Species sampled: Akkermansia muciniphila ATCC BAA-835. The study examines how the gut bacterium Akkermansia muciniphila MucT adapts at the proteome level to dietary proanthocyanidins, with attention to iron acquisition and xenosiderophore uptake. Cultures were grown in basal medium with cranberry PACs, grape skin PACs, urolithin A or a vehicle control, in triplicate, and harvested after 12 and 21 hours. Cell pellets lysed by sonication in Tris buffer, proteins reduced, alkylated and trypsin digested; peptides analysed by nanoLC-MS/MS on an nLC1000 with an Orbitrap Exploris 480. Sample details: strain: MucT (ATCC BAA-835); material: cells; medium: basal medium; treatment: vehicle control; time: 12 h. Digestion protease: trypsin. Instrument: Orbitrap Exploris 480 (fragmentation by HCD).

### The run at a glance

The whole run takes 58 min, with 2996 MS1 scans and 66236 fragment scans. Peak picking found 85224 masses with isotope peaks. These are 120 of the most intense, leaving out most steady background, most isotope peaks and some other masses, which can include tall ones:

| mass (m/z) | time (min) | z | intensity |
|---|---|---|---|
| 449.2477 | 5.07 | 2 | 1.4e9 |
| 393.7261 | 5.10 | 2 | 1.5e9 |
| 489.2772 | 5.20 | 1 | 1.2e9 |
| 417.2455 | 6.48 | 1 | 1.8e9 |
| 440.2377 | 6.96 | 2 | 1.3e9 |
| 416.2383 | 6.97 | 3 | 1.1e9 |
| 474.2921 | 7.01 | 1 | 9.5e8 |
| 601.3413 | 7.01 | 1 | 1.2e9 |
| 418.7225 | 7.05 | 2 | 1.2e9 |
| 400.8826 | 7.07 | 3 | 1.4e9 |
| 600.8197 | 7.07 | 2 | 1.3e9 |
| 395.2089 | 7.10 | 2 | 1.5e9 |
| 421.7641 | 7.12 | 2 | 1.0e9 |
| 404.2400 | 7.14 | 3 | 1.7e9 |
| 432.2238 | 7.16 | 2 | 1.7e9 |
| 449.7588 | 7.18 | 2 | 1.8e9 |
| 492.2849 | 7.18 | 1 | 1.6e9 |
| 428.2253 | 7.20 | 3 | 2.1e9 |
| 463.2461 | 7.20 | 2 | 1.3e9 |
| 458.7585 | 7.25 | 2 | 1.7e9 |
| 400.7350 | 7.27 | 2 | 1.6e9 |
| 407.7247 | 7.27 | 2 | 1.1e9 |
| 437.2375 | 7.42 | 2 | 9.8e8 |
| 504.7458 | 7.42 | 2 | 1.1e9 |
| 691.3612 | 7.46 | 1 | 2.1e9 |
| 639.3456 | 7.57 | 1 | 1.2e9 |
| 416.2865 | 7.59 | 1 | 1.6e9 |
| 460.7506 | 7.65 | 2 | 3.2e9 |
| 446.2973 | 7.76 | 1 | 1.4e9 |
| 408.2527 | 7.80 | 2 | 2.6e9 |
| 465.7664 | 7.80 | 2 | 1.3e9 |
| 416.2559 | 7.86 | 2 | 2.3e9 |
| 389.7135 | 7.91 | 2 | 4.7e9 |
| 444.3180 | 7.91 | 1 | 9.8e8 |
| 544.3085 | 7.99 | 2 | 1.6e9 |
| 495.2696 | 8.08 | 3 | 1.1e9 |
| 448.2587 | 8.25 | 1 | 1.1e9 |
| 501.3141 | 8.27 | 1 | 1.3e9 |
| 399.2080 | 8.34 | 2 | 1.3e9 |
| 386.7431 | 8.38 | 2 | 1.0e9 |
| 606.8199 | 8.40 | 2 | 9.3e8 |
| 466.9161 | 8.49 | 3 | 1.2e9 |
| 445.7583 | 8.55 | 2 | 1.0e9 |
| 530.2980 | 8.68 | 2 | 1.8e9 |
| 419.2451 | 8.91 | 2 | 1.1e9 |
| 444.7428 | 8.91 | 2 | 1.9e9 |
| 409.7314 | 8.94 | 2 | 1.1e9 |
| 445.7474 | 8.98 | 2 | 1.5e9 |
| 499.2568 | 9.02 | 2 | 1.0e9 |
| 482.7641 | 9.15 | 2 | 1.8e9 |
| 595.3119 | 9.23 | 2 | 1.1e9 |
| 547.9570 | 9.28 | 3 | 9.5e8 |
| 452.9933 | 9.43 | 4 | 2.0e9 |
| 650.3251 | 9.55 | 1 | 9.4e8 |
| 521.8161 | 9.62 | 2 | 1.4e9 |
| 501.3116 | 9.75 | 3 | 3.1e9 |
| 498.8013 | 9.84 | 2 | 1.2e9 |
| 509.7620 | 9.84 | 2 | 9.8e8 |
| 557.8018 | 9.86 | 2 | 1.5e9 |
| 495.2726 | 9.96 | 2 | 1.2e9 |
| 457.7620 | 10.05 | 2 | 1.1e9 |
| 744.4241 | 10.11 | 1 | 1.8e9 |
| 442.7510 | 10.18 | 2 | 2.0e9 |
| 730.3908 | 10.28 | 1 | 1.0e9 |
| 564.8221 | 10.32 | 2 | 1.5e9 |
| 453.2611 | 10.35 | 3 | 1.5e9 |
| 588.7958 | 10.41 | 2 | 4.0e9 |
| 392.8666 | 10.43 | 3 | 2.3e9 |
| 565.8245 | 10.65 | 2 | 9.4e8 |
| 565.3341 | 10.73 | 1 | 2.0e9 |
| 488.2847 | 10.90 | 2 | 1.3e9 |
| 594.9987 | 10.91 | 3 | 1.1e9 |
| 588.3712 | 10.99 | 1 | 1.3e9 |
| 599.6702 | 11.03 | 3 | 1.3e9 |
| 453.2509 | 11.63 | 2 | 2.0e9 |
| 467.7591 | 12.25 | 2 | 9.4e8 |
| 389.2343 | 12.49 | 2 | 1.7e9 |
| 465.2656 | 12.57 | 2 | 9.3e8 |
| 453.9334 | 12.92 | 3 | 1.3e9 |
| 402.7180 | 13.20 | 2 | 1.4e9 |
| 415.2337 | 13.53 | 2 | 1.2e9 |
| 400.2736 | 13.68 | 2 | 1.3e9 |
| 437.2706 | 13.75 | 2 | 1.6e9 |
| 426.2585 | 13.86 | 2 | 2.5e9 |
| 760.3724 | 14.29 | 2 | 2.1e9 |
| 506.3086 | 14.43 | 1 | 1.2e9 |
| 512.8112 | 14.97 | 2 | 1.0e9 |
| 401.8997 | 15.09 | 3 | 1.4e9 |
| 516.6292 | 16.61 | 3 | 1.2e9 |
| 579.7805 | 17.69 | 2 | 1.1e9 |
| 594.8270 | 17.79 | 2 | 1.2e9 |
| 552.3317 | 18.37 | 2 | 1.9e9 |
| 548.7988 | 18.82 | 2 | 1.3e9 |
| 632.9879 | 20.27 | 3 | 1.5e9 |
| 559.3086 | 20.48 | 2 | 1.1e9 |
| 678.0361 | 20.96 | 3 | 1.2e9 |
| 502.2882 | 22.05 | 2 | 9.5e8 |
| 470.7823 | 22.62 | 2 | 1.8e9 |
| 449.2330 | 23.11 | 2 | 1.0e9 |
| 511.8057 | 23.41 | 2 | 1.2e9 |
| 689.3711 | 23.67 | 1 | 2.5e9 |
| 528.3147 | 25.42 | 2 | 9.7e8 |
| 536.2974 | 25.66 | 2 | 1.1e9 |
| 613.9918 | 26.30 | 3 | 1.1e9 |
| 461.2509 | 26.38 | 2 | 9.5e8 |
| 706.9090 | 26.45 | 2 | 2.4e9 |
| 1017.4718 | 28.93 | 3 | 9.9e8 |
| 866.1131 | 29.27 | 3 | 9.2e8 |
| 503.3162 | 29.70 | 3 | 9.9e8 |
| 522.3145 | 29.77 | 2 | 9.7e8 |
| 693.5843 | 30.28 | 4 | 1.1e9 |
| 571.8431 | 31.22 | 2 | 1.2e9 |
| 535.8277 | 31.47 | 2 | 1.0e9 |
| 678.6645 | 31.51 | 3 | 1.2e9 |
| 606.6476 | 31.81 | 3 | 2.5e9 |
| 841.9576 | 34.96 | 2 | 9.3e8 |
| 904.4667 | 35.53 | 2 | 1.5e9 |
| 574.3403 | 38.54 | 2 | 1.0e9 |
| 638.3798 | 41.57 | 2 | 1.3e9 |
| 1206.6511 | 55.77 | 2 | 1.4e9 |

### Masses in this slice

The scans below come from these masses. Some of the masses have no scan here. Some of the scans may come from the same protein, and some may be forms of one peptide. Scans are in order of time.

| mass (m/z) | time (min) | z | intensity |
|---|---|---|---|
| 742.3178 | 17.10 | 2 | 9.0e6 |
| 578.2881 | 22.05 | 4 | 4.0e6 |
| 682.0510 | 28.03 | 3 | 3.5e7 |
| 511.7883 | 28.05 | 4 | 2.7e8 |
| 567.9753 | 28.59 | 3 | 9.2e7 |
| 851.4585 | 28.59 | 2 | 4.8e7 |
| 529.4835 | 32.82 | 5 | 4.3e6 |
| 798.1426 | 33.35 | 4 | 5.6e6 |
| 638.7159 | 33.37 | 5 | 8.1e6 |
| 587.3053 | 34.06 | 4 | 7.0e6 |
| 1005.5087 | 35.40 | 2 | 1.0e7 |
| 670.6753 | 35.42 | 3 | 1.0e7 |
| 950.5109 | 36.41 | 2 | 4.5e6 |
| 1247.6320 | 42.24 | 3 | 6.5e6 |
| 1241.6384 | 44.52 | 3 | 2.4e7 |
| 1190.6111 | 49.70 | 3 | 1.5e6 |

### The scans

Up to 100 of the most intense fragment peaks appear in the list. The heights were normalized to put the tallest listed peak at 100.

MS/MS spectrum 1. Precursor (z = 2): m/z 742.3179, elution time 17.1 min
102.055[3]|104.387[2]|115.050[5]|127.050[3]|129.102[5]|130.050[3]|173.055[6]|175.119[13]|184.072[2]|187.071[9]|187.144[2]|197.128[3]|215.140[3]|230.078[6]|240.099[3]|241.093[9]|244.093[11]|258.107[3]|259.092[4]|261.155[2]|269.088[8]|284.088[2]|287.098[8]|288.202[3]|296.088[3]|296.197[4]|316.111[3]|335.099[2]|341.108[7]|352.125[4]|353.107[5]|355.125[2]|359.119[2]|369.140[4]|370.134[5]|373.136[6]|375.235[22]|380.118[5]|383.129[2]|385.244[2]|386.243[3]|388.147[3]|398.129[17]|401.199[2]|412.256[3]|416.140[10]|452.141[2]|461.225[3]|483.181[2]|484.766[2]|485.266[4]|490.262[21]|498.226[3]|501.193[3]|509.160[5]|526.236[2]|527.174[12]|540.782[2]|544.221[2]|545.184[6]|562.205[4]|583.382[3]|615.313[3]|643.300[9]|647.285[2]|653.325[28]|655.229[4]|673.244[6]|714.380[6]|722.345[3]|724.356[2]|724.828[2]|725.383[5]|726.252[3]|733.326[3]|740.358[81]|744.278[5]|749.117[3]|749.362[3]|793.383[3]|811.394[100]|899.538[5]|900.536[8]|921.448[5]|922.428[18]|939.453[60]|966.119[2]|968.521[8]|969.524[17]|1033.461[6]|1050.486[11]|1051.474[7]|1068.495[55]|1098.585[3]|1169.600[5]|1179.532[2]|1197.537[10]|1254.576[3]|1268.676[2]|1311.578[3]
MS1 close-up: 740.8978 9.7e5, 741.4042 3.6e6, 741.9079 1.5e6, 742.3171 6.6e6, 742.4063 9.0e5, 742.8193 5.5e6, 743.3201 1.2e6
First choice: GDGGEEQASYDSLR
Conf.: 99%
Next best: none
Annotation: [(102.055, "E immonium"), (115.050, "internal GG"), (173.055, "b2"), (175.119, "y1"), (187.071, "internal GE"), (230.078, "b3"), (240.099, "internal EQ-H2O"), (244.093, "internal GGE"), (258.107, "internal EQ"), (259.092, "internal EE"), (269.088, "b4-H2O"), (287.098, "b4"), (288.202, "y2"), (359.119, "internal DGGE"), (373.136, "internal GGEE"), (375.235, "y3"), (388.147, "a5"), (398.129, "b5-H2O"), (416.140, "b5"), (461.225, "y8-H2O^2"), (490.262, "y4"), (526.236, "y9-NH3^2"), (527.174, "b6-H2O"), (545.184, "b6"), (647.285, "y12-H2O^2"), (653.325, "y5"), (655.229, "b7-H2O"), (673.244, "b7"), (722.345, "y6-H2O"), (740.358, "y6"), (744.278, "b8"), (793.383, "y7-H2O"), (811.394, "y7"), (921.448, "y8-H2O"), (922.428, "y8-NH3"), (939.453, "y8"), (1050.486, "y9-H2O"), (1051.474, "y9-NH3"), (1068.495, "y9"), (1179.532, "y10-H2O"), (1197.537, "y10"), (1311.578, "y12")]

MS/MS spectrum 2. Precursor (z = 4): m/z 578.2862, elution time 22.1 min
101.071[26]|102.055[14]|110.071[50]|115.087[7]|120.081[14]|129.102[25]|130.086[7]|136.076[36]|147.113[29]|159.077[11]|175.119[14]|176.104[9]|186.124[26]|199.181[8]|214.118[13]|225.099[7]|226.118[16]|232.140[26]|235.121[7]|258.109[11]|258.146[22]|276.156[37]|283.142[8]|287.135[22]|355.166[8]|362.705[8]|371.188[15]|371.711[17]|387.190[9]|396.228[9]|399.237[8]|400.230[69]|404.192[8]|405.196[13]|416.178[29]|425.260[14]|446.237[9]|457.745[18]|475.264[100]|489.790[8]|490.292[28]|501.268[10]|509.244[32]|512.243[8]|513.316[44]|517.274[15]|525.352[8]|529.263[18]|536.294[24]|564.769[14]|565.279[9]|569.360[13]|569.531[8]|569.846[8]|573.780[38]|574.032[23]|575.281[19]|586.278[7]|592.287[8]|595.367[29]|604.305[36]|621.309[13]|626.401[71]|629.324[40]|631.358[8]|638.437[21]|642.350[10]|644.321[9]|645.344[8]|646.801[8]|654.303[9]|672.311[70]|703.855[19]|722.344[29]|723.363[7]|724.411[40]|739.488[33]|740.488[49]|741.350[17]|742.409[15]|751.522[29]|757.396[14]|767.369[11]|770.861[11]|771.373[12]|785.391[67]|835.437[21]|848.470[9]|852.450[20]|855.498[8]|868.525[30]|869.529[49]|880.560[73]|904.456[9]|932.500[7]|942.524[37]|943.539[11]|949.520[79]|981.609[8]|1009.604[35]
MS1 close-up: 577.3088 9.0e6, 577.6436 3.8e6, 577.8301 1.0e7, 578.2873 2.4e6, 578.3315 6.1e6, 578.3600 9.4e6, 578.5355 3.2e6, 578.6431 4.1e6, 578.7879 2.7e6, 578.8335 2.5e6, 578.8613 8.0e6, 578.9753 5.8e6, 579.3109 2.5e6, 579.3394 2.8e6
First choice: EIRHPHSGMTLFYHSLGDGR
Conf.: 99%
Next best: none
Annotation: [(102.055, "a1"), (110.071, "H immonium"), (120.081, "F immonium"), (136.076, "Y immonium"), (175.119, "y1"), (232.140, "y2"), (258.146, "internal SLG"), (371.188, "y7^2"), (399.237, "b3"), (404.192, "y4"), (517.274, "y5"), (536.294, "b4"), (564.769, "b10-H2O^2"), (573.780, "b10^2"), (574.032, "precursor-NH3^4"), (592.287, "y16^3"), (604.305, "y6"), (621.309, "b11-H2O^2"), (703.855, "b12^2"), (723.363, "y7-H2O"), (741.350, "y7"), (770.861, "y14^2"), (785.391, "b13^2")]
Likely co-fragmented peptide: TGQEIILPQR, 2+, precursor 577.83. Ions: b2 159.077, b3 287.135, y3 400.230, b4 416.178, y4 513.316, b5 529.263, y5 626.401, b6 642.350, y6 739.488, y7 868.525

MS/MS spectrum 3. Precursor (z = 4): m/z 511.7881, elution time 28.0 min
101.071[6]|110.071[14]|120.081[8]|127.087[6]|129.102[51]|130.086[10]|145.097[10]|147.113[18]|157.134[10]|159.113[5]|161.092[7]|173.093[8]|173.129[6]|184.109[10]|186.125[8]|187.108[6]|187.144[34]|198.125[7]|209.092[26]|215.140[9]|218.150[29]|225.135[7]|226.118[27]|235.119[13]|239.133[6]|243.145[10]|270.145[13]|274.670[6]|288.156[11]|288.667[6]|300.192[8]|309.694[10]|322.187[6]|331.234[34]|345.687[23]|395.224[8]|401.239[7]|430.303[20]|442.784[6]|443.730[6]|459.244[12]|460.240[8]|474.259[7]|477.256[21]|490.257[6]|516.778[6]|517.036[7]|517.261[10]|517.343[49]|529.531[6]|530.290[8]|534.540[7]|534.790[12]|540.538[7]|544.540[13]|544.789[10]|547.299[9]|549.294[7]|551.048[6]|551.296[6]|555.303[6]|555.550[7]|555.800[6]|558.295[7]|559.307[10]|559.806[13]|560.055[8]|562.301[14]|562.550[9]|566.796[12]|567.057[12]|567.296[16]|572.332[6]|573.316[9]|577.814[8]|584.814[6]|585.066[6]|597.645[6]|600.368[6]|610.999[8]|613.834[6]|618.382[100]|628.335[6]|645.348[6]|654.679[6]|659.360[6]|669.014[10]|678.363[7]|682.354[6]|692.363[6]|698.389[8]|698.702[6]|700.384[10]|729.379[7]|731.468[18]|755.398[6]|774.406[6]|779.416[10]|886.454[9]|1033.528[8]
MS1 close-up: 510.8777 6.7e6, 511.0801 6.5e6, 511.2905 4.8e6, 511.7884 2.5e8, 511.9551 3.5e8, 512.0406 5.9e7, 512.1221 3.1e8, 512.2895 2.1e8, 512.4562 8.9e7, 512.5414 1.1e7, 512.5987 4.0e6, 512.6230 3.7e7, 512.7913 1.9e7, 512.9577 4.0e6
First choice: TLKGKVDAVVFGEQLHRF
Conf.: 90%
Next best: none
Annotation: [(101.071, "Q immonium"), (110.071, "H immonium"), (120.081, "F immonium"), (187.144, "a2"), (215.140, "b2"), (322.187, "y2"), (443.730, "y7^2"), (459.244, "y3"), (517.261, "y8^2"), (555.303, "y4-NH3"), (558.295, "y9-NH3^2"), (566.796, "y9^2"), (567.296, "y9^2 isotope"), (572.332, "y4"), (700.384, "y5"), (886.454, "y7"), (1033.528, "y8")]

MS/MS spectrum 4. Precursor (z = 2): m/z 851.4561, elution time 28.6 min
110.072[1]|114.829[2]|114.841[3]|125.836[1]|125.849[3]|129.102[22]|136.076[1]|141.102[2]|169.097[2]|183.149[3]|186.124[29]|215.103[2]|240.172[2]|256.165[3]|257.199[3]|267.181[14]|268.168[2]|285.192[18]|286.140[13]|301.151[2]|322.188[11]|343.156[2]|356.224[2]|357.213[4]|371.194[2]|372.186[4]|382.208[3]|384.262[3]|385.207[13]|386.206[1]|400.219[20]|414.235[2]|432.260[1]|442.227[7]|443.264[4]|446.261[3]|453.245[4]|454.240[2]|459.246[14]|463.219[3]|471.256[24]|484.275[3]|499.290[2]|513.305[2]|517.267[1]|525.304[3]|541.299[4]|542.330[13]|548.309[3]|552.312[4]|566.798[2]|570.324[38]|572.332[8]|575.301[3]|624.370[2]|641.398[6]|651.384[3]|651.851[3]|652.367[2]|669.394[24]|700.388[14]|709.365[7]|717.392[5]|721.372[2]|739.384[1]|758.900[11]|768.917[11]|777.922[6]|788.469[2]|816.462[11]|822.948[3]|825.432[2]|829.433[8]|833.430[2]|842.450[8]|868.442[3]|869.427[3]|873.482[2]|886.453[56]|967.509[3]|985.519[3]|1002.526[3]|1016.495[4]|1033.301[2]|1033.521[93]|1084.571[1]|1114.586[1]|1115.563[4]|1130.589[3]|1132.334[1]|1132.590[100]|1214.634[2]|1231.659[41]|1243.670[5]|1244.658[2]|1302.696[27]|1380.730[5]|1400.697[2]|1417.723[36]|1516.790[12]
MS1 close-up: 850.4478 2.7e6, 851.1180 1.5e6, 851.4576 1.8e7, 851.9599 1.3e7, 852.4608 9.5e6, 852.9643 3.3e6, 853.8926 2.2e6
Compared with scan 3, this peptide measures about 342.23 Da lighter. Recurring here: scan 3's y2, y3, y4, y5, y7, y8, y8^2 and y9^2.
First choice: GKVDAVVFGEQLHRF
Conf.: 99%
Next best: none
Annotation: [(110.072, "H immonium"), (169.097, "b2-NH3"), (186.124, "b2"), (215.103, "internal VD"), (257.199, "a3"), (267.181, "b3-H2O"), (268.168, "b3-NH3"), (285.192, "b3"), (286.140, "internal VDA"), (322.188, "y2"), (371.194, "internal EQL"), (382.208, "b4-H2O"), (385.207, "internal VDAV"), (400.219, "b4"), (414.235, "internal KVDA"), (443.264, "a5"), (453.245, "b5-H2O"), (459.246, "y3"), (471.256, "b5"), (517.267, "y8^2"), (542.330, "a6"), (552.312, "b6-H2O"), (566.798, "y9^2"), (570.324, "b6"), (572.332, "y4"), (641.398, "a7"), (651.384, "b7-H2O"), (651.851, "y11^2"), (652.367, "b7-NH3"), (669.394, "b7"), (700.388, "y5"), (709.365, "y12^2"), (758.900, "y13^2"), (768.917, "b14^2"), (788.469, "a8"), (816.462, "b8"), (822.948, "y14^2"), (829.433, "y6"), (842.450, "precursor-H2O^2"), (868.442, "y7-H2O"), (869.427, "y7-NH3"), (873.482, "b9"), (886.453, "y7"), (1002.526, "b10"), (1016.495, "y8-NH3"), (1033.521, "y8"), (1114.586, "y9-H2O"), (1115.563, "y9-NH3"), (1130.589, "b11"), (1132.590, "y9"), (1214.634, "y10-NH3"), (1231.659, "y10"), (1243.670, "b12"), (1302.696, "y11"), (1380.730, "b13"), (1400.697, "y12-NH3"), (1417.723, "y12"), (1516.790, "y13")]

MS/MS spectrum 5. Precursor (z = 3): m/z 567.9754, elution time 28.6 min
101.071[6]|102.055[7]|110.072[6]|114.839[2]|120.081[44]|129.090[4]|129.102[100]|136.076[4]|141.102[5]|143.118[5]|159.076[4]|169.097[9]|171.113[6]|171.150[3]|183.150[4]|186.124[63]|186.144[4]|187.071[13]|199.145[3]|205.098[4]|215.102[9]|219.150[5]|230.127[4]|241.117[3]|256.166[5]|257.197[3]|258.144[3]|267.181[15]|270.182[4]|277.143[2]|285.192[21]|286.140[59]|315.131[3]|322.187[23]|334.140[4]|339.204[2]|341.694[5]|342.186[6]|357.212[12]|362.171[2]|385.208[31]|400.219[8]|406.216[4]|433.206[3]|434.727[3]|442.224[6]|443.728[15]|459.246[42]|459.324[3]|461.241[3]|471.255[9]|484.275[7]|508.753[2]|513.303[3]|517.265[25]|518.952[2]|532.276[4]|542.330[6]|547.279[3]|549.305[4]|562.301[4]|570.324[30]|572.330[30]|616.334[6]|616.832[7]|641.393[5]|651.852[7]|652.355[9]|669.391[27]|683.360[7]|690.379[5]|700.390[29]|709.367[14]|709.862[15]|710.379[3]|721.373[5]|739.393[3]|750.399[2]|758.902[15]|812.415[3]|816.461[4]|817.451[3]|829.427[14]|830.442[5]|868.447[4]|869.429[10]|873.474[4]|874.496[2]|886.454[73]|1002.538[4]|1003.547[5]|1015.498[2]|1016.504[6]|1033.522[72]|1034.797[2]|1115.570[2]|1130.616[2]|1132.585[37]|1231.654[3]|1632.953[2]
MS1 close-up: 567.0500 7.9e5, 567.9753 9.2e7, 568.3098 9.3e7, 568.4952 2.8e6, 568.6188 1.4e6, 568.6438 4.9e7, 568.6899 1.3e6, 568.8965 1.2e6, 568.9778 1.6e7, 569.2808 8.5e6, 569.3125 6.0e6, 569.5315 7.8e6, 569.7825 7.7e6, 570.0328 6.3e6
The same neutral mass as scan 4, in a different charge state and at about the same time. Shared peaks include that scan's y7, y8, y8^2, y9, y10, y11^2, y12^2 and y13^2.
First choice: GKVDAVVFGEQLHRF
Conf.: 99%
Next best: none
Annotation: [(101.071, "Q immonium"), (102.055, "E immonium"), (110.072, "H immonium"), (120.081, "F immonium"), (143.118, "internal AV-CO"), (159.076, "internal DA-CO"), (169.097, "b2-NH3"), (171.113, "internal AV"), (171.150, "internal VV-CO"), (186.124, "b2"), (187.071, "internal DA"), (199.145, "internal VV"), (205.098, "internal FG"), (215.102, "internal VD"), (230.127, "y3^2"), (257.197, "a3"), (267.181, "b3-H2O"), (270.182, "internal AVV"), (285.192, "b3"), (286.140, "internal VDA"), (315.131, "internal GEQ"), (322.187, "y2"), (334.140, "internal FGE"), (342.186, "y5-NH3^2"), (385.208, "internal VDAV"), (400.219, "b4"), (406.216, "y6-H2O^2"), (433.206, "internal VFGE"), (434.727, "y7-H2O^2"), (442.224, "y3-NH3"), (443.728, "y7^2"), (459.246, "y3"), (471.255, "b5"), (508.753, "y8-NH3^2"), (517.265, "y8^2"), (542.330, "a6"), (562.301, "precursor-NH3^3"), (570.324, "b6"), (572.330, "y4"), (616.334, "y10^2"), (616.832, "y10^2 isotope"), (651.852, "y11^2"), (652.355, "y11^2 isotope"), (669.391, "b7"), (683.360, "y5-NH3"), (700.390, "y5"), (709.367, "y12^2"), (709.862, "y12^2 isotope"), (758.902, "y13^2"), (816.461, "b8"), (829.427, "y6"), (868.447, "y7-H2O"), (869.429, "y7-NH3"), (873.474, "b9"), (886.454, "y7"), (1016.504, "y8-NH3"), (1033.522, "y8"), (1115.570, "y9-NH3"), (1132.585, "y9"), (1231.654, "y10")]

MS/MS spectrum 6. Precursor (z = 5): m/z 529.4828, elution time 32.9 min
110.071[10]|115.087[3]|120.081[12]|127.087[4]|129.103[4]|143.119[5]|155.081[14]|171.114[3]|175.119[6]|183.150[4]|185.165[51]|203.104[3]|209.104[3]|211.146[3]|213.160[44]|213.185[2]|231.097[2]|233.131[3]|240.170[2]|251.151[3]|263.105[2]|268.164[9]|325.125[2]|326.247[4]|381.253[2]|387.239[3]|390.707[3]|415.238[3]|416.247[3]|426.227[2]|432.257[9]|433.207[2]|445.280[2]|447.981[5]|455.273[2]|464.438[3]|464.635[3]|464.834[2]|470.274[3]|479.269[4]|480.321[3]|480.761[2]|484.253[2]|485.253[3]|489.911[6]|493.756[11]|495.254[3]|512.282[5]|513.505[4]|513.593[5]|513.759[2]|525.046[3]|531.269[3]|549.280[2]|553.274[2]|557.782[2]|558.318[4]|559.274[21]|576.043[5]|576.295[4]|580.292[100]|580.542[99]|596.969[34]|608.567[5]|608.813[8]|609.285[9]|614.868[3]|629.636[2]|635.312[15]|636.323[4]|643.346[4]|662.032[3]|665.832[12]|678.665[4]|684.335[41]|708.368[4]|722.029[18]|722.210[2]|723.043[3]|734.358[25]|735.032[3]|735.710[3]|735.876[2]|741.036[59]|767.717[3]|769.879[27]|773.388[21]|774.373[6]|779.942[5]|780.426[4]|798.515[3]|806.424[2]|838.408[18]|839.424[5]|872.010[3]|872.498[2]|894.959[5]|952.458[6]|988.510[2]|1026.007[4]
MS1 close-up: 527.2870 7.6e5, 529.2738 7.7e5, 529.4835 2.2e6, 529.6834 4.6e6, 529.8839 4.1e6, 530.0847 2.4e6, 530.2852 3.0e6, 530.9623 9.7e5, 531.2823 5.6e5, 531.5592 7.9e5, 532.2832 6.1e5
First choice: LVLPGLFDIHAHLCQPGREDKER
Conf.: 85%
Next best: LVLPGLFDLHAHLCQPGREDKER - 10%
These differ only by I and L, which have the same mass.
Annotation (first sequence): [(110.071, "H immonium"), (120.081, "F immonium"), (127.087, "internal PG-CO"), (143.119, "internal GL-CO"), (155.081, "internal PG"), (171.114, "internal GL"), (175.119, "y1"), (183.150, "internal LP-CO"), (185.165, "a2"), (209.104, "internal HA"), (211.146, "internal LP"), (213.160, "b2"), (251.151, "internal IH"), (263.105, "internal FD"), (268.164, "internal LPG"), (326.247, "b3"), (381.253, "internal LPGL"), (432.257, "y3"), (433.207, "internal GLFD"), (464.438, "y20^5"), (464.635, "y20^5 isotope"), (464.834, "y20^5 2nd isotope"), (480.321, "b5"), (489.911, "y12^3"), (493.756, "y8^2"), (513.593, "y13^3"), (557.782, "y9^2"), (559.274, "y14^3"), (596.969, "y15^3"), (609.285, "y10^2"), (635.312, "y16^3"), (643.346, "internal PGLFDI"), (665.832, "y11^2"), (684.335, "y17^3"), (722.029, "y18^3"), (734.358, "y12^2"), (741.036, "y19^3"), (769.879, "y13^2"), (773.388, "y20^3"), (838.408, "y14^2"), (894.959, "y15^2"), (952.458, "y16^2"), (1026.007, "y17^2")]

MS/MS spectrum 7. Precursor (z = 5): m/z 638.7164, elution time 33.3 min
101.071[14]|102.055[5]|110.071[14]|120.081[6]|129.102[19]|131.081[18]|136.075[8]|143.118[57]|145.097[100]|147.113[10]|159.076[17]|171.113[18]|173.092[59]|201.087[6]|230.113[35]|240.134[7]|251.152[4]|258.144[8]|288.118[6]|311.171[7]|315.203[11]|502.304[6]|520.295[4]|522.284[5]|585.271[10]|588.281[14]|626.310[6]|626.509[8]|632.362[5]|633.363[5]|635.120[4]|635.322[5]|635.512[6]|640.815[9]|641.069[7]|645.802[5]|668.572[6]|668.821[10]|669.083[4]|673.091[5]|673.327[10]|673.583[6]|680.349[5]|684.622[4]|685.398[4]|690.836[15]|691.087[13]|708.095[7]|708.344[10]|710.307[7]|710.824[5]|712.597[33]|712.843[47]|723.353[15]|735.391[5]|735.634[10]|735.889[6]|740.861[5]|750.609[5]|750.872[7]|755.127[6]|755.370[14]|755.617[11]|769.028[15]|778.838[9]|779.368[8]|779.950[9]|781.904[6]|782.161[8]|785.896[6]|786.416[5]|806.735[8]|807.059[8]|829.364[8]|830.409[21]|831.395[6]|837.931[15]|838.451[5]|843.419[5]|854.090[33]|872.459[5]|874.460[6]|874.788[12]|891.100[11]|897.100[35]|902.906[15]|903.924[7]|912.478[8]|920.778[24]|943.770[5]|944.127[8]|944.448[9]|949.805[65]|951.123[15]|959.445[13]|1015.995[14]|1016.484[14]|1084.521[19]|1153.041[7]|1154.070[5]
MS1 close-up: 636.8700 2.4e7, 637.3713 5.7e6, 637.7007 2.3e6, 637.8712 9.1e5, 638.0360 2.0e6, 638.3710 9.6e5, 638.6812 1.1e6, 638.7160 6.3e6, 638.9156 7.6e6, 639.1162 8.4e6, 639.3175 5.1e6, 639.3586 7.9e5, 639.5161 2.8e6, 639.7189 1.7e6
First choice: TAGLSAEAALHHLLFTHEDVGRYDTC[Propionamide]YK
Conf.: 70%
Next best: none
Annotation: [(102.055, "E immonium"), (110.071, "H immonium"), (120.081, "F immonium"), (129.102, "y1-H2O"), (131.081, "internal SA-CO"), (136.075, "Y immonium"), (143.118, "internal GL-CO"), (145.097, "a2"), (147.113, "y1"), (159.076, "internal SA"), (171.113, "internal GL"), (173.092, "b2"), (201.087, "internal AE"), (230.113, "b3"), (240.134, "internal GLS-H2O"), (251.152, "internal LH"), (258.144, "internal GLS"), (288.118, "internal SAE"), (585.271, "y4"), (588.281, "y9^2"), (635.120, "precursor-H2O^5"), (635.322, "precursor-H2O^5 isotope"), (645.802, "y10^2"), (710.307, "y11^2"), (723.353, "y17^3"), (769.028, "y18^3"), (778.838, "y12^2"), (806.735, "y19^3"), (829.364, "y13^2"), (830.409, "y20^3"), (854.090, "y21^3"), (897.100, "y22^3"), (902.906, "y14^2"), (920.778, "y23^3"), (949.805, "y24^3"), (959.445, "y15^2"), (1015.995, "y16^2"), (1084.521, "y17^2"), (1153.041, "y18^2")]

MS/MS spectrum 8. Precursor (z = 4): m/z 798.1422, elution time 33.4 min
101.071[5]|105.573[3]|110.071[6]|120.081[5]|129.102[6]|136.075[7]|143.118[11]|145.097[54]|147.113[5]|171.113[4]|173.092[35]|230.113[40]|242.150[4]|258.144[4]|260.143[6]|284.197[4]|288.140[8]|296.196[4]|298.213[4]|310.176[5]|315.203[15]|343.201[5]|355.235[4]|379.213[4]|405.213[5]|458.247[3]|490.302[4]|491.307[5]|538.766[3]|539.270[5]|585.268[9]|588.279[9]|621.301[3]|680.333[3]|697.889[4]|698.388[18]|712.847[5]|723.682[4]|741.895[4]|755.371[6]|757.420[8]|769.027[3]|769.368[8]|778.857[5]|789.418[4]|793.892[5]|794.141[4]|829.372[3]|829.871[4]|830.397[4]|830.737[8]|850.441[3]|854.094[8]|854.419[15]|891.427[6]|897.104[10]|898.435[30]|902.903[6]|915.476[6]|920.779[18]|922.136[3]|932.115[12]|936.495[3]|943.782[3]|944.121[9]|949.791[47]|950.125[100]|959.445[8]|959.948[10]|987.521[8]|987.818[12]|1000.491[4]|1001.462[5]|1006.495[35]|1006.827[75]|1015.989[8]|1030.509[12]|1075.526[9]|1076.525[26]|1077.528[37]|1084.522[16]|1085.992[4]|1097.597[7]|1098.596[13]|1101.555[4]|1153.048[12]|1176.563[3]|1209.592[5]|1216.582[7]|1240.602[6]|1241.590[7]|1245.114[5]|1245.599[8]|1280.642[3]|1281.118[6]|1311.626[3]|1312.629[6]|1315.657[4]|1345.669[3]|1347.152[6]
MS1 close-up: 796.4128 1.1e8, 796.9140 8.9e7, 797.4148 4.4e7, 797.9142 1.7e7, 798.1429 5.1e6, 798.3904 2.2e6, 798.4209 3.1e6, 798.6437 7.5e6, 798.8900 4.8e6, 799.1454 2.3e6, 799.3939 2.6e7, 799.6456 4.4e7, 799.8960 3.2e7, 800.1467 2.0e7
First choice: TAGLSAEAALHHLLFTHEDVGRYDTC[Propionamide]YK
Conf.: 70%
Next best: none
Annotation: [(110.071, "H immonium"), (120.081, "F immonium"), (129.102, "y1-H2O"), (136.075, "Y immonium"), (145.097, "a2"), (147.113, "y1"), (173.092, "b2"), (230.113, "b3"), (242.150, "internal AGL"), (258.144, "internal GLS"), (310.176, "y2"), (315.203, "a4"), (343.201, "b4"), (585.268, "y4"), (588.279, "y9^2"), (769.027, "y18^3"), (769.368, "y18^3 isotope"), (778.857, "y12^2"), (793.892, "precursor-NH3^4"), (794.141, "precursor-NH3^4 isotope"), (829.372, "y13^2"), (829.871, "y13^2 isotope"), (830.397, "y20^3"), (830.737, "y20^3 isotope"), (854.094, "y21^3"), (897.104, "y22^3"), (902.903, "y14^2"), (920.779, "y23^3"), (949.791, "y24^3"), (950.125, "y24^3 isotope"), (959.445, "y15^2"), (959.948, "y15^2 isotope"), (1001.462, "y7-H2O"), (1006.495, "y26^3"), (1006.827, "y26^3 isotope"), (1015.989, "y16^2"), (1075.526, "y17-H2O^2"), (1084.522, "y17^2"), (1153.048, "y18^2"), (1209.592, "y19^2"), (1245.114, "y20^2"), (1280.642, "y21^2")]

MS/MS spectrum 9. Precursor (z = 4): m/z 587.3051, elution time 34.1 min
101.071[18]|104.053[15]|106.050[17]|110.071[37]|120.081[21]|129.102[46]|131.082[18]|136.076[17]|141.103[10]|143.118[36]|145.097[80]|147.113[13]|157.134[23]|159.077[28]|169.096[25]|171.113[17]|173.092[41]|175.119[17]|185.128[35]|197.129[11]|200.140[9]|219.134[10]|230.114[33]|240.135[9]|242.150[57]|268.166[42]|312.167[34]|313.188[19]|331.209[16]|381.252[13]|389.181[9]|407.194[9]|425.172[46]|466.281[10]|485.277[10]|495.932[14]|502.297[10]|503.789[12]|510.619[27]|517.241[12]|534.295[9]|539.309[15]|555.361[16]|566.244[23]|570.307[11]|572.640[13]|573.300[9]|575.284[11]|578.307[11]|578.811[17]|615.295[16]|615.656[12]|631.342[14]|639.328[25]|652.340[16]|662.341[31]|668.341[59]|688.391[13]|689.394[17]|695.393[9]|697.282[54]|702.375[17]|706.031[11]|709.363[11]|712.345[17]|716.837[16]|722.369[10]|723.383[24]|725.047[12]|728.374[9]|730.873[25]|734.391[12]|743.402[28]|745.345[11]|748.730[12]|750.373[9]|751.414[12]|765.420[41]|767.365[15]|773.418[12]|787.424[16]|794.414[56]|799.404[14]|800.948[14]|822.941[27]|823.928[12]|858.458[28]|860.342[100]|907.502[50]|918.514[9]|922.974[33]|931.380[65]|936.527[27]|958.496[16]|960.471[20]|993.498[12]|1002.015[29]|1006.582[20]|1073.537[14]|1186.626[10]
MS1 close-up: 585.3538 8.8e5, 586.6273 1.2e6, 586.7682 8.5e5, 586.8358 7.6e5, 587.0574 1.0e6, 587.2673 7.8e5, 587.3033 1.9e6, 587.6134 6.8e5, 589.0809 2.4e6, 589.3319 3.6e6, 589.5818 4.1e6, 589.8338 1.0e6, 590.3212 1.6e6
First choice: TAGLSAEAALHHLLFTHEDVGR isolated at M+1
Conf.: 99%
Next best: none
Annotation: [(110.071, "H immonium"), (120.081, "F immonium"), (145.097, "a2"), (173.092, "b2"), (175.119, "y1"), (230.114, "b3"), (242.150, "internal AGL"), (331.209, "y3"), (407.194, "y7^2"), (572.640, "y15^3"), (575.284, "y5"), (615.656, "y16^3"), (639.328, "y17^3"), (662.341, "y11^2"), (668.341, "y18^3"), (706.031, "y19^3"), (712.345, "y6"), (722.369, "y12-NH3^2"), (725.047, "y20^3"), (730.873, "y12^2"), (748.730, "y21^3"), (787.424, "y13^2"), (822.941, "y14^2"), (858.458, "y15^2"), (922.974, "y16^2"), (958.496, "y17^2"), (960.471, "y8"), (993.498, "y18-NH3^2"), (1002.015, "y18^2"), (1073.537, "y9"), (1186.626, "y10")]

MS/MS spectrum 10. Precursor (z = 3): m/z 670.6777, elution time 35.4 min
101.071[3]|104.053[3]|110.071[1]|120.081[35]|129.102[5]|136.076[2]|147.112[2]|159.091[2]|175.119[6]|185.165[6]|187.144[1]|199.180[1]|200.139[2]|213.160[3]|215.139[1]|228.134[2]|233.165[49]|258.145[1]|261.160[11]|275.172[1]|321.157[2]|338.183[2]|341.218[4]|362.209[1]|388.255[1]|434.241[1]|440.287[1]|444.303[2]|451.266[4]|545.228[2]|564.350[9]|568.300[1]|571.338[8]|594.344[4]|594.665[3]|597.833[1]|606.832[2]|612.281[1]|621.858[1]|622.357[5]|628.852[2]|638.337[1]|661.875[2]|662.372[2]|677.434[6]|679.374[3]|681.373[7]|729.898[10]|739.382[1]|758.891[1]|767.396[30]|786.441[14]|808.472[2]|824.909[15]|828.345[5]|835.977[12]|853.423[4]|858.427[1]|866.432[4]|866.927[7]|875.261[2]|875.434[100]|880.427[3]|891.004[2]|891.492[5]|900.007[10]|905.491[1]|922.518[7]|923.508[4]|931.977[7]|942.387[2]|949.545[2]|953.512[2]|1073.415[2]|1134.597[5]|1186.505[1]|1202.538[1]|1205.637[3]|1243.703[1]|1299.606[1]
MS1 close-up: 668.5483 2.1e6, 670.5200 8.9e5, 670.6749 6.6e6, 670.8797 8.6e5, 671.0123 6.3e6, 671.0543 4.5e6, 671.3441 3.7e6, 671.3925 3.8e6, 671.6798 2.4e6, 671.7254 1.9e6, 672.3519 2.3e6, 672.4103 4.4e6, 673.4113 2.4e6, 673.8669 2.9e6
First choice: FITDGDRAPDNMLLLYR
Conf.: 99%
Next best: none
Annotation: [(104.053, "M immonium"), (120.081, "F immonium"), (136.076, "Y immonium"), (175.119, "y1"), (187.144, "internal IT-CO"), (215.139, "internal IT"), (233.165, "a2"), (261.160, "b2"), (321.157, "y2-NH3"), (338.183, "y2"), (362.209, "b3"), (434.241, "y3-NH3"), (451.266, "y3"), (564.350, "y4"), (677.434, "y5"), (681.373, "y11^2"), (767.396, "y13^2"), (808.472, "y6"), (824.909, "y14^2"), (866.432, "y15-H2O^2"), (866.927, "y15-NH3^2"), (875.434, "y15^2"), (905.491, "y7-NH3"), (922.518, "y7"), (931.977, "y16^2"), (1134.597, "y9"), (1202.538, "b11"), (1205.637, "y10")]

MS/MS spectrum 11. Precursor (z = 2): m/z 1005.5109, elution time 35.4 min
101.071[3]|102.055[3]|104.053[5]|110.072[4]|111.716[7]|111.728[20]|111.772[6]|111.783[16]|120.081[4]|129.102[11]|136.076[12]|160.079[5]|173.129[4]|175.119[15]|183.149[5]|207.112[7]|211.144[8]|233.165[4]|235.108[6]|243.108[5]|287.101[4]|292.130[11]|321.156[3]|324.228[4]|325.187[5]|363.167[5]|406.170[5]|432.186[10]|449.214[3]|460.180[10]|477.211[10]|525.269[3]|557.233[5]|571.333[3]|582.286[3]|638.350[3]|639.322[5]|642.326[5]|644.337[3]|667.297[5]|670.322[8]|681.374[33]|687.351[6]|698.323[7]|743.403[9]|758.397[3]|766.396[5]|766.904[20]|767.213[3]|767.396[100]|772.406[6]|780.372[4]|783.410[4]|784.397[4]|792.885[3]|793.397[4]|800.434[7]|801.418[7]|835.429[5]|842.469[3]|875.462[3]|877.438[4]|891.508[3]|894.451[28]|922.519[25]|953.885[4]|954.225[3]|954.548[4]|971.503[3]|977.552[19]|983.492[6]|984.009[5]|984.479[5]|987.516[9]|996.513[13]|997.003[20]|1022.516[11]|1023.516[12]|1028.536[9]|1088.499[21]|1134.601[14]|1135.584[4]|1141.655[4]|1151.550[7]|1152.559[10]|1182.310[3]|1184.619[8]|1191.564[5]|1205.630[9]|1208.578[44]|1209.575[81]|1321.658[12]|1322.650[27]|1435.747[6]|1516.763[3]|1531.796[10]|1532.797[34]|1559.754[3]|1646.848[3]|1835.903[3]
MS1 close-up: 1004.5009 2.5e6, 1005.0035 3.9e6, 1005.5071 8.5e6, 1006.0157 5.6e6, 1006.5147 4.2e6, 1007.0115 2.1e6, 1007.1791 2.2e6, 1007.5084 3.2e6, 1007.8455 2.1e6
Same neutral mass as scan 10, at another charge and at about the same time. Shared peaks include that scan's y1, y7, y9, y10, y11^2 and y13^2.
First choice: FITDGDRAPDNMLLLYR
Conf.: 99%
Next best: none
Annotation: [(104.053, "M immonium"), (120.081, "F immonium"), (136.076, "Y immonium"), (175.119, "y1"), (233.165, "a2"), (321.156, "y2-NH3"), (667.297, "b12^2"), (681.374, "y11^2"), (758.397, "y13-H2O^2"), (767.396, "y13^2"), (922.519, "y7"), (996.513, "precursor-H2O^2"), (997.003, "precursor-NH3^2"), (1088.499, "b10"), (1134.601, "y9"), (1205.630, "y10"), (1516.763, "y13-NH3"), (1559.754, "b14"), (1835.903, "b16")]

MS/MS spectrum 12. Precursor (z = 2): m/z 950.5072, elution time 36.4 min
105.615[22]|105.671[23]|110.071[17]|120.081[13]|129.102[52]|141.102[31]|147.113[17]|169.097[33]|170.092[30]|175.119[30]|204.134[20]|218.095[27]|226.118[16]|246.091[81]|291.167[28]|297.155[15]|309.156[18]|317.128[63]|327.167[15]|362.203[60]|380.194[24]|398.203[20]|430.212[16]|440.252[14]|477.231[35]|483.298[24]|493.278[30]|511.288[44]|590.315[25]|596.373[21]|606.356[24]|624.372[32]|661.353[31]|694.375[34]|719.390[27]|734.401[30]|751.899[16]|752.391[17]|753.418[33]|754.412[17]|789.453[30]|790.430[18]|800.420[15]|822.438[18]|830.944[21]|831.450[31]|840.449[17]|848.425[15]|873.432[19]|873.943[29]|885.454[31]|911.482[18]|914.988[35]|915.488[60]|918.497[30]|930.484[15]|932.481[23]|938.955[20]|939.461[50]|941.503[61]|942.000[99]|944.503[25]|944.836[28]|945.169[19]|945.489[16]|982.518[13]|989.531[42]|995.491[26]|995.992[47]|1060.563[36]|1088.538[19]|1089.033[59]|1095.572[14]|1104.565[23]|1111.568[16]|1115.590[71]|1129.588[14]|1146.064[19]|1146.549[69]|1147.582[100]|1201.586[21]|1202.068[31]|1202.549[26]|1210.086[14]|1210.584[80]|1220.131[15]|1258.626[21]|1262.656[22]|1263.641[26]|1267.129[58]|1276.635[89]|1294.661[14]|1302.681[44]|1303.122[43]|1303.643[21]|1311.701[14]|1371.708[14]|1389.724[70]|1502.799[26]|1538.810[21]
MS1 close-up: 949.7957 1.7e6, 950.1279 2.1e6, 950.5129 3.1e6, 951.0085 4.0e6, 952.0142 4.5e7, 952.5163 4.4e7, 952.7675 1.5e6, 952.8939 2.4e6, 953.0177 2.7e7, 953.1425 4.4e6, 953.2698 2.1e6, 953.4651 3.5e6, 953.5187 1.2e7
First choice: APAGTLLESAAEKALDASGK
Conf.: 99%
Next best: none
Annotation: [(129.102, "y1-H2O"), (141.102, "a2"), (147.113, "y1"), (169.097, "b2"), (204.134, "y2"), (226.118, "internal PAG"), (291.167, "y3"), (297.155, "b4"), (327.167, "internal PAGT"), (362.203, "y4"), (380.194, "b5-H2O"), (398.203, "b5"), (440.252, "internal PAGTL"), (477.231, "y5"), (493.278, "b6-H2O"), (511.288, "b6"), (590.315, "y6"), (596.373, "a7"), (606.356, "b7-H2O"), (624.372, "b7"), (661.353, "y7"), (751.899, "y15^2"), (753.418, "b8"), (789.453, "y8"), (822.438, "b9-H2O"), (830.944, "y17^2"), (831.450, "y17^2 isotope"), (840.449, "b9"), (911.482, "b10"), (914.988, "y19^2"), (915.488, "y19^2 isotope"), (918.497, "y9"), (941.503, "precursor-H2O^2"), (942.000, "precursor-NH3^2"), (982.518, "b11"), (989.531, "y10"), (1060.563, "y11"), (1111.568, "b12"), (1129.588, "y12-H2O"), (1147.582, "y12"), (1258.626, "y13-H2O"), (1276.635, "y13"), (1371.708, "y14-H2O"), (1389.724, "y14"), (1502.799, "y15"), (1538.810, "b16")]

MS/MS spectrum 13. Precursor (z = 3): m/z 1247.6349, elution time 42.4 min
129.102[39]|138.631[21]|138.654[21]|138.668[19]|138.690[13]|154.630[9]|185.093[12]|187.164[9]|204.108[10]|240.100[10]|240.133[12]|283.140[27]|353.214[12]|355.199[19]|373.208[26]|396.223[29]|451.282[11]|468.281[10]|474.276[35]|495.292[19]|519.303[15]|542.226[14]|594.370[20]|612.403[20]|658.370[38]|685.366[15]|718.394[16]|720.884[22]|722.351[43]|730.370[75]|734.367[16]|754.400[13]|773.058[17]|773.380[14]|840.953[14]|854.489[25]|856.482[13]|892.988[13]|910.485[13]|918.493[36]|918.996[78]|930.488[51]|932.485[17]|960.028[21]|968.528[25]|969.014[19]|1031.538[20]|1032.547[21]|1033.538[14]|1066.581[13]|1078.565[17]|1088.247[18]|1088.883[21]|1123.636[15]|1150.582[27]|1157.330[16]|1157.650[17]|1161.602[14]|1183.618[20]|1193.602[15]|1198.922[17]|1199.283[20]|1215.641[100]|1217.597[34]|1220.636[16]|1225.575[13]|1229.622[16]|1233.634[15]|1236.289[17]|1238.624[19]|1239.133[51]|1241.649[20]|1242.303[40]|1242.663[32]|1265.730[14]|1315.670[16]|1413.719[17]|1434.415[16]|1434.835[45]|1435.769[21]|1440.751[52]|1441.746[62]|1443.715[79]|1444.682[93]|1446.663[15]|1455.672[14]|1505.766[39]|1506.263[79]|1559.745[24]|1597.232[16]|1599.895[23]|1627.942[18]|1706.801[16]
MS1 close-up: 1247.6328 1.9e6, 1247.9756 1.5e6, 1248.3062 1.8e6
First choice: RLM[Oxidation]GLAPVSLEEGAPANLVVFDPEGETPVTDETLR isolated at M+2
Conf.: 75%
Next best: RLM[Oxidation]GLAPVSLEEGAPAN[Deamidated]LVVFDPEGETPVTDETLR isolated at M+1 - 10%
Deamidation and a 13C precursor both add about 1 Da.
Annotation (first sequence): [(594.370, "b6-CH4SO"), (658.370, "b6"), (685.366, "b13^2"), (720.884, "b14^2"), (722.351, "y13^2"), (734.367, "y6"), (854.489, "b8"), (918.493, "b18^2"), (918.996, "b18^2 isotope"), (930.488, "y8"), (1031.538, "y9"), (1032.547, "y9 isotope"), (1217.597, "y11"), (1440.751, "b14"), (1441.746, "b14 isotope")]

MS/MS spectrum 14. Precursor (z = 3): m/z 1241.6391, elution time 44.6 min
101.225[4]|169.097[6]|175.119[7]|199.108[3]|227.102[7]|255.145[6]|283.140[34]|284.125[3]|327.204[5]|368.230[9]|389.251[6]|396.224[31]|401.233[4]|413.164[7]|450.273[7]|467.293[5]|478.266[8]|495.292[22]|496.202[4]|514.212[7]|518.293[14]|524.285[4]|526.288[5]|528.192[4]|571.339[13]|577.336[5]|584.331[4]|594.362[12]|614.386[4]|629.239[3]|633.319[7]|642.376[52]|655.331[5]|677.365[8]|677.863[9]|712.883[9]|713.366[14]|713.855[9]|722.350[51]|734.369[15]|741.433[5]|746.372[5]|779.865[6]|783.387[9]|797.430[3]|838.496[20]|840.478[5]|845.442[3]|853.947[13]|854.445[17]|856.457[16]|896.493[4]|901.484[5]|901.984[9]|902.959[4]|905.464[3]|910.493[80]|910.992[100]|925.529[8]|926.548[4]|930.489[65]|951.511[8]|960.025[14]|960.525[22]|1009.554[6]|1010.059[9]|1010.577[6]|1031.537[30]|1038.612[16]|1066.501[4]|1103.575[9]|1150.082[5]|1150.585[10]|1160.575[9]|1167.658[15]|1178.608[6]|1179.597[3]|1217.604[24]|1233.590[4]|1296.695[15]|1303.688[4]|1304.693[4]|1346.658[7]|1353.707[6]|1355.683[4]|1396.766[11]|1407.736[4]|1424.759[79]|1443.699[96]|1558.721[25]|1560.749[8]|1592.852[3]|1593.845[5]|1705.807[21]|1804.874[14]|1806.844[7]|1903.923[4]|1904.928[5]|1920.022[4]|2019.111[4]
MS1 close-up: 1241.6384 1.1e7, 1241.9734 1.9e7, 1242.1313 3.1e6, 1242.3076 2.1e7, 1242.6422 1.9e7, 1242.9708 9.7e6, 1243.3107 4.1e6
First choice: RLMGLAPVSLEEGAPANLVVFDPEGETPVTDETLR
Conf.: 99%
Next best: none
Annotation: [(169.097, "internal AP"), (175.119, "y1"), (199.108, "internal TP"), (227.102, "internal PE"), (283.140, "internal PAN"), (284.125, "internal PEG"), (327.204, "internal NLV"), (389.251, "y3"), (396.224, "internal PANL"), (401.233, "b3"), (413.164, "internal PEGE"), (495.292, "internal PANLV"), (514.212, "internal PEGET"), (518.293, "y4"), (526.288, "internal PVSLE"), (571.339, "b5"), (584.331, "b11^2"), (594.362, "internal PANLVV"), (633.319, "y5"), (642.376, "b6"), (655.331, "internal PVSLEE"), (677.365, "b13^2"), (677.863, "b13^2 isotope"), (712.883, "b14^2"), (722.350, "y13^2"), (734.369, "y6"), (779.865, "y14^2"), (838.496, "b8"), (845.442, "b17-NH3^2"), (853.947, "b17^2"), (854.445, "b17^2 isotope"), (901.484, "b18-H2O^2"), (901.984, "b18-NH3^2"), (910.493, "b18^2"), (910.992, "b18^2 isotope"), (925.529, "b9"), (930.489, "y8"), (951.511, "b19-NH3^2"), (960.025, "b19^2"), (960.525, "b19^2 isotope"), (1009.554, "b20^2"), (1010.059, "b20^2 isotope"), (1031.537, "y9"), (1038.612, "b10"), (1150.082, "y21^2"), (1150.585, "y21^2 isotope"), (1160.575, "y10"), (1167.658, "b11"), (1217.604, "y11"), (1296.695, "b12"), (1346.658, "y12"), (1353.707, "b13"), (1396.766, "a14"), (1407.736, "b14-NH3"), (1424.759, "b14"), (1443.699, "y13"), (1558.721, "y14"), (1592.852, "b16"), (1593.845, "b16 isotope"), (1705.807, "y15"), (1804.874, "y16"), (1903.923, "y17"), (1904.928, "y17 isotope")]
Likely co-fragmented peptide: IALSSTQSYDISLPFITADASGPK, 2+, precursor 1241.64. Ions: y8 746.372, b10 1066.501, y11 1103.575, b11 1179.597, y13 1303.688

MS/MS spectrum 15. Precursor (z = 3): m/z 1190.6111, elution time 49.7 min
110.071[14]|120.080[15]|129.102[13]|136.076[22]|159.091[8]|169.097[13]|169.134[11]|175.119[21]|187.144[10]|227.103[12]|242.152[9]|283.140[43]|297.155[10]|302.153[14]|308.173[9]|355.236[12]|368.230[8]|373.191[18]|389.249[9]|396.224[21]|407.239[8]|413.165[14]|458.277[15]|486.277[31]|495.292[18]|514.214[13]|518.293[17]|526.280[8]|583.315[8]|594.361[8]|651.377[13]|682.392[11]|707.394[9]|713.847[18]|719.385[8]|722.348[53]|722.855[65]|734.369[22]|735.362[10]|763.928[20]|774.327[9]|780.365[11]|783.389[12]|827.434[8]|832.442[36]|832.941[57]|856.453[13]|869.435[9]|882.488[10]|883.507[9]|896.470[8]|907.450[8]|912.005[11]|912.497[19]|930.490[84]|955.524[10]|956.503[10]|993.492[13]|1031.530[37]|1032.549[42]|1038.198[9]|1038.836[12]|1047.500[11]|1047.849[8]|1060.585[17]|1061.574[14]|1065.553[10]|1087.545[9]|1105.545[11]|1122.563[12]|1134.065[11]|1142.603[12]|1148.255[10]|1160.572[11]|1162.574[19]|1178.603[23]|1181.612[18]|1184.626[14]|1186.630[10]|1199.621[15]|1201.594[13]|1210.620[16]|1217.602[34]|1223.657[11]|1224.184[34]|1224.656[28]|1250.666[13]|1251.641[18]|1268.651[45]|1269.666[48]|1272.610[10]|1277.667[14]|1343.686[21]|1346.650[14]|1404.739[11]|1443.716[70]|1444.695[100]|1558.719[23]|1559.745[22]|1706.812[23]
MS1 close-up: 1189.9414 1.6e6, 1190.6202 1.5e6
First choice: LMGLAPVSLEEGAPANLVVFDPEGETPVTDETLR isolated at M+3
Conf.: 90%
Next best: none
Annotation: [(120.080, "F immonium"), (175.119, "y1"), (242.152, "internal GLA"), (283.140, "internal PAN"), (297.155, "internal GAPA"), (302.153, "b3"), (373.191, "internal MGLA"), (389.249, "y3"), (396.224, "internal PANL"), (413.165, "internal PEGE"), (458.277, "a5"), (486.277, "b5"), (495.292, "internal PANLV"), (514.214, "internal PEGET"), (518.293, "y4"), (594.361, "internal PANLVV"), (682.392, "b7"), (713.847, "y13-NH3^2"), (722.348, "y13^2"), (722.855, "y13^2 isotope"), (734.369, "y6"), (930.490, "y8"), (1031.530, "y9"), (1160.572, "y10"), (1217.602, "y11"), (1250.666, "b13-H2O"), (1268.651, "b13"), (1346.650, "y12"), (1443.716, "y13"), (1558.719, "y14")]

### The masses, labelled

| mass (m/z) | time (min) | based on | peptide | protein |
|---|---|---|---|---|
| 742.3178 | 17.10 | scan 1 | GDGGEEQASYDSLR | Dihydroorotase, multifunctional complex type (B2ULR2) |
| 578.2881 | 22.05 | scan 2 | EIRHPHSGMTLFYHSLGDGR | Lipoprotein (B2UNU9) |
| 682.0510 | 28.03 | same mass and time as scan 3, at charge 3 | TLKGKVDAVVFGEQLHRF | Dihydroorotase, multifunctional complex type (B2ULR2) |
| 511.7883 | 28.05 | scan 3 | TLKGKVDAVVFGEQLHRF | Dihydroorotase, multifunctional complex type (B2ULR2) |
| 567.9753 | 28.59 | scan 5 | GKVDAVVFGEQLHRF | Dihydroorotase, multifunctional complex type (B2ULR2) |
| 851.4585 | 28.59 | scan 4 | GKVDAVVFGEQLHRF | Dihydroorotase, multifunctional complex type (B2ULR2) |
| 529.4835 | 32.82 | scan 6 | LVLPGLFDIHAHLCQPGREDKER | Dihydroorotase, multifunctional complex type (B2ULR2) |
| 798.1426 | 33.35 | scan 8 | TAGLSAEAALHHLLFTHEDVGRYDTC[Propionamide]YK (uncertain) | Dihydroorotase, multifunctional complex type (B2ULR2), if the peptide is right |
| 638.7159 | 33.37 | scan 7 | TAGLSAEAALHHLLFTHEDVGRYDTC[Propionamide]YK (uncertain) | Dihydroorotase, multifunctional complex type (B2ULR2), if the peptide is right |
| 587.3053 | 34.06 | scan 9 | TAGLSAEAALHHLLFTHEDVGR isolated at M+1 | Dihydroorotase, multifunctional complex type (B2ULR2) |
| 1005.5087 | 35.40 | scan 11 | FITDGDRAPDNMLLLYR | Dihydroorotase, multifunctional complex type (B2ULR2) |
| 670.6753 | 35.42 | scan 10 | FITDGDRAPDNMLLLYR | Dihydroorotase, multifunctional complex type (B2ULR2) |
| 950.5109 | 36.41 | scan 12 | APAGTLLESAAEKALDASGK | Dihydroorotase, multifunctional complex type (B2ULR2) |
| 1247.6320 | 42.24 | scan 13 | RLM[Oxidation]GLAPVSLEEGAPANLVVFDPEGETPVTDETLR isolated at M+2 (uncertain) | Dihydroorotase, multifunctional complex type (B2ULR2) |
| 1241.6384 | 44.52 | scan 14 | RLMGLAPVSLEEGAPANLVVFDPEGETPVTDETLR | Dihydroorotase, multifunctional complex type (B2ULR2) |
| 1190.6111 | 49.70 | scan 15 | LMGLAPVSLEEGAPANLVVFDPEGETPVTDETLR isolated at M+3 | Dihydroorotase, multifunctional complex type (B2ULR2) |

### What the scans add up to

- Scans 1, 3, 4, 5, 6, 9, 10, 11, 12, 13, 14 and 15: 9 peptides of Dihydroorotase, multifunctional complex type (Amuc_0111, B2ULR2). These scans cover residues 32-74, 130-143, 149-165, 250-271, 361-395 and 407-424 of its 424 residues. Scans 7 and 8 may belong here too.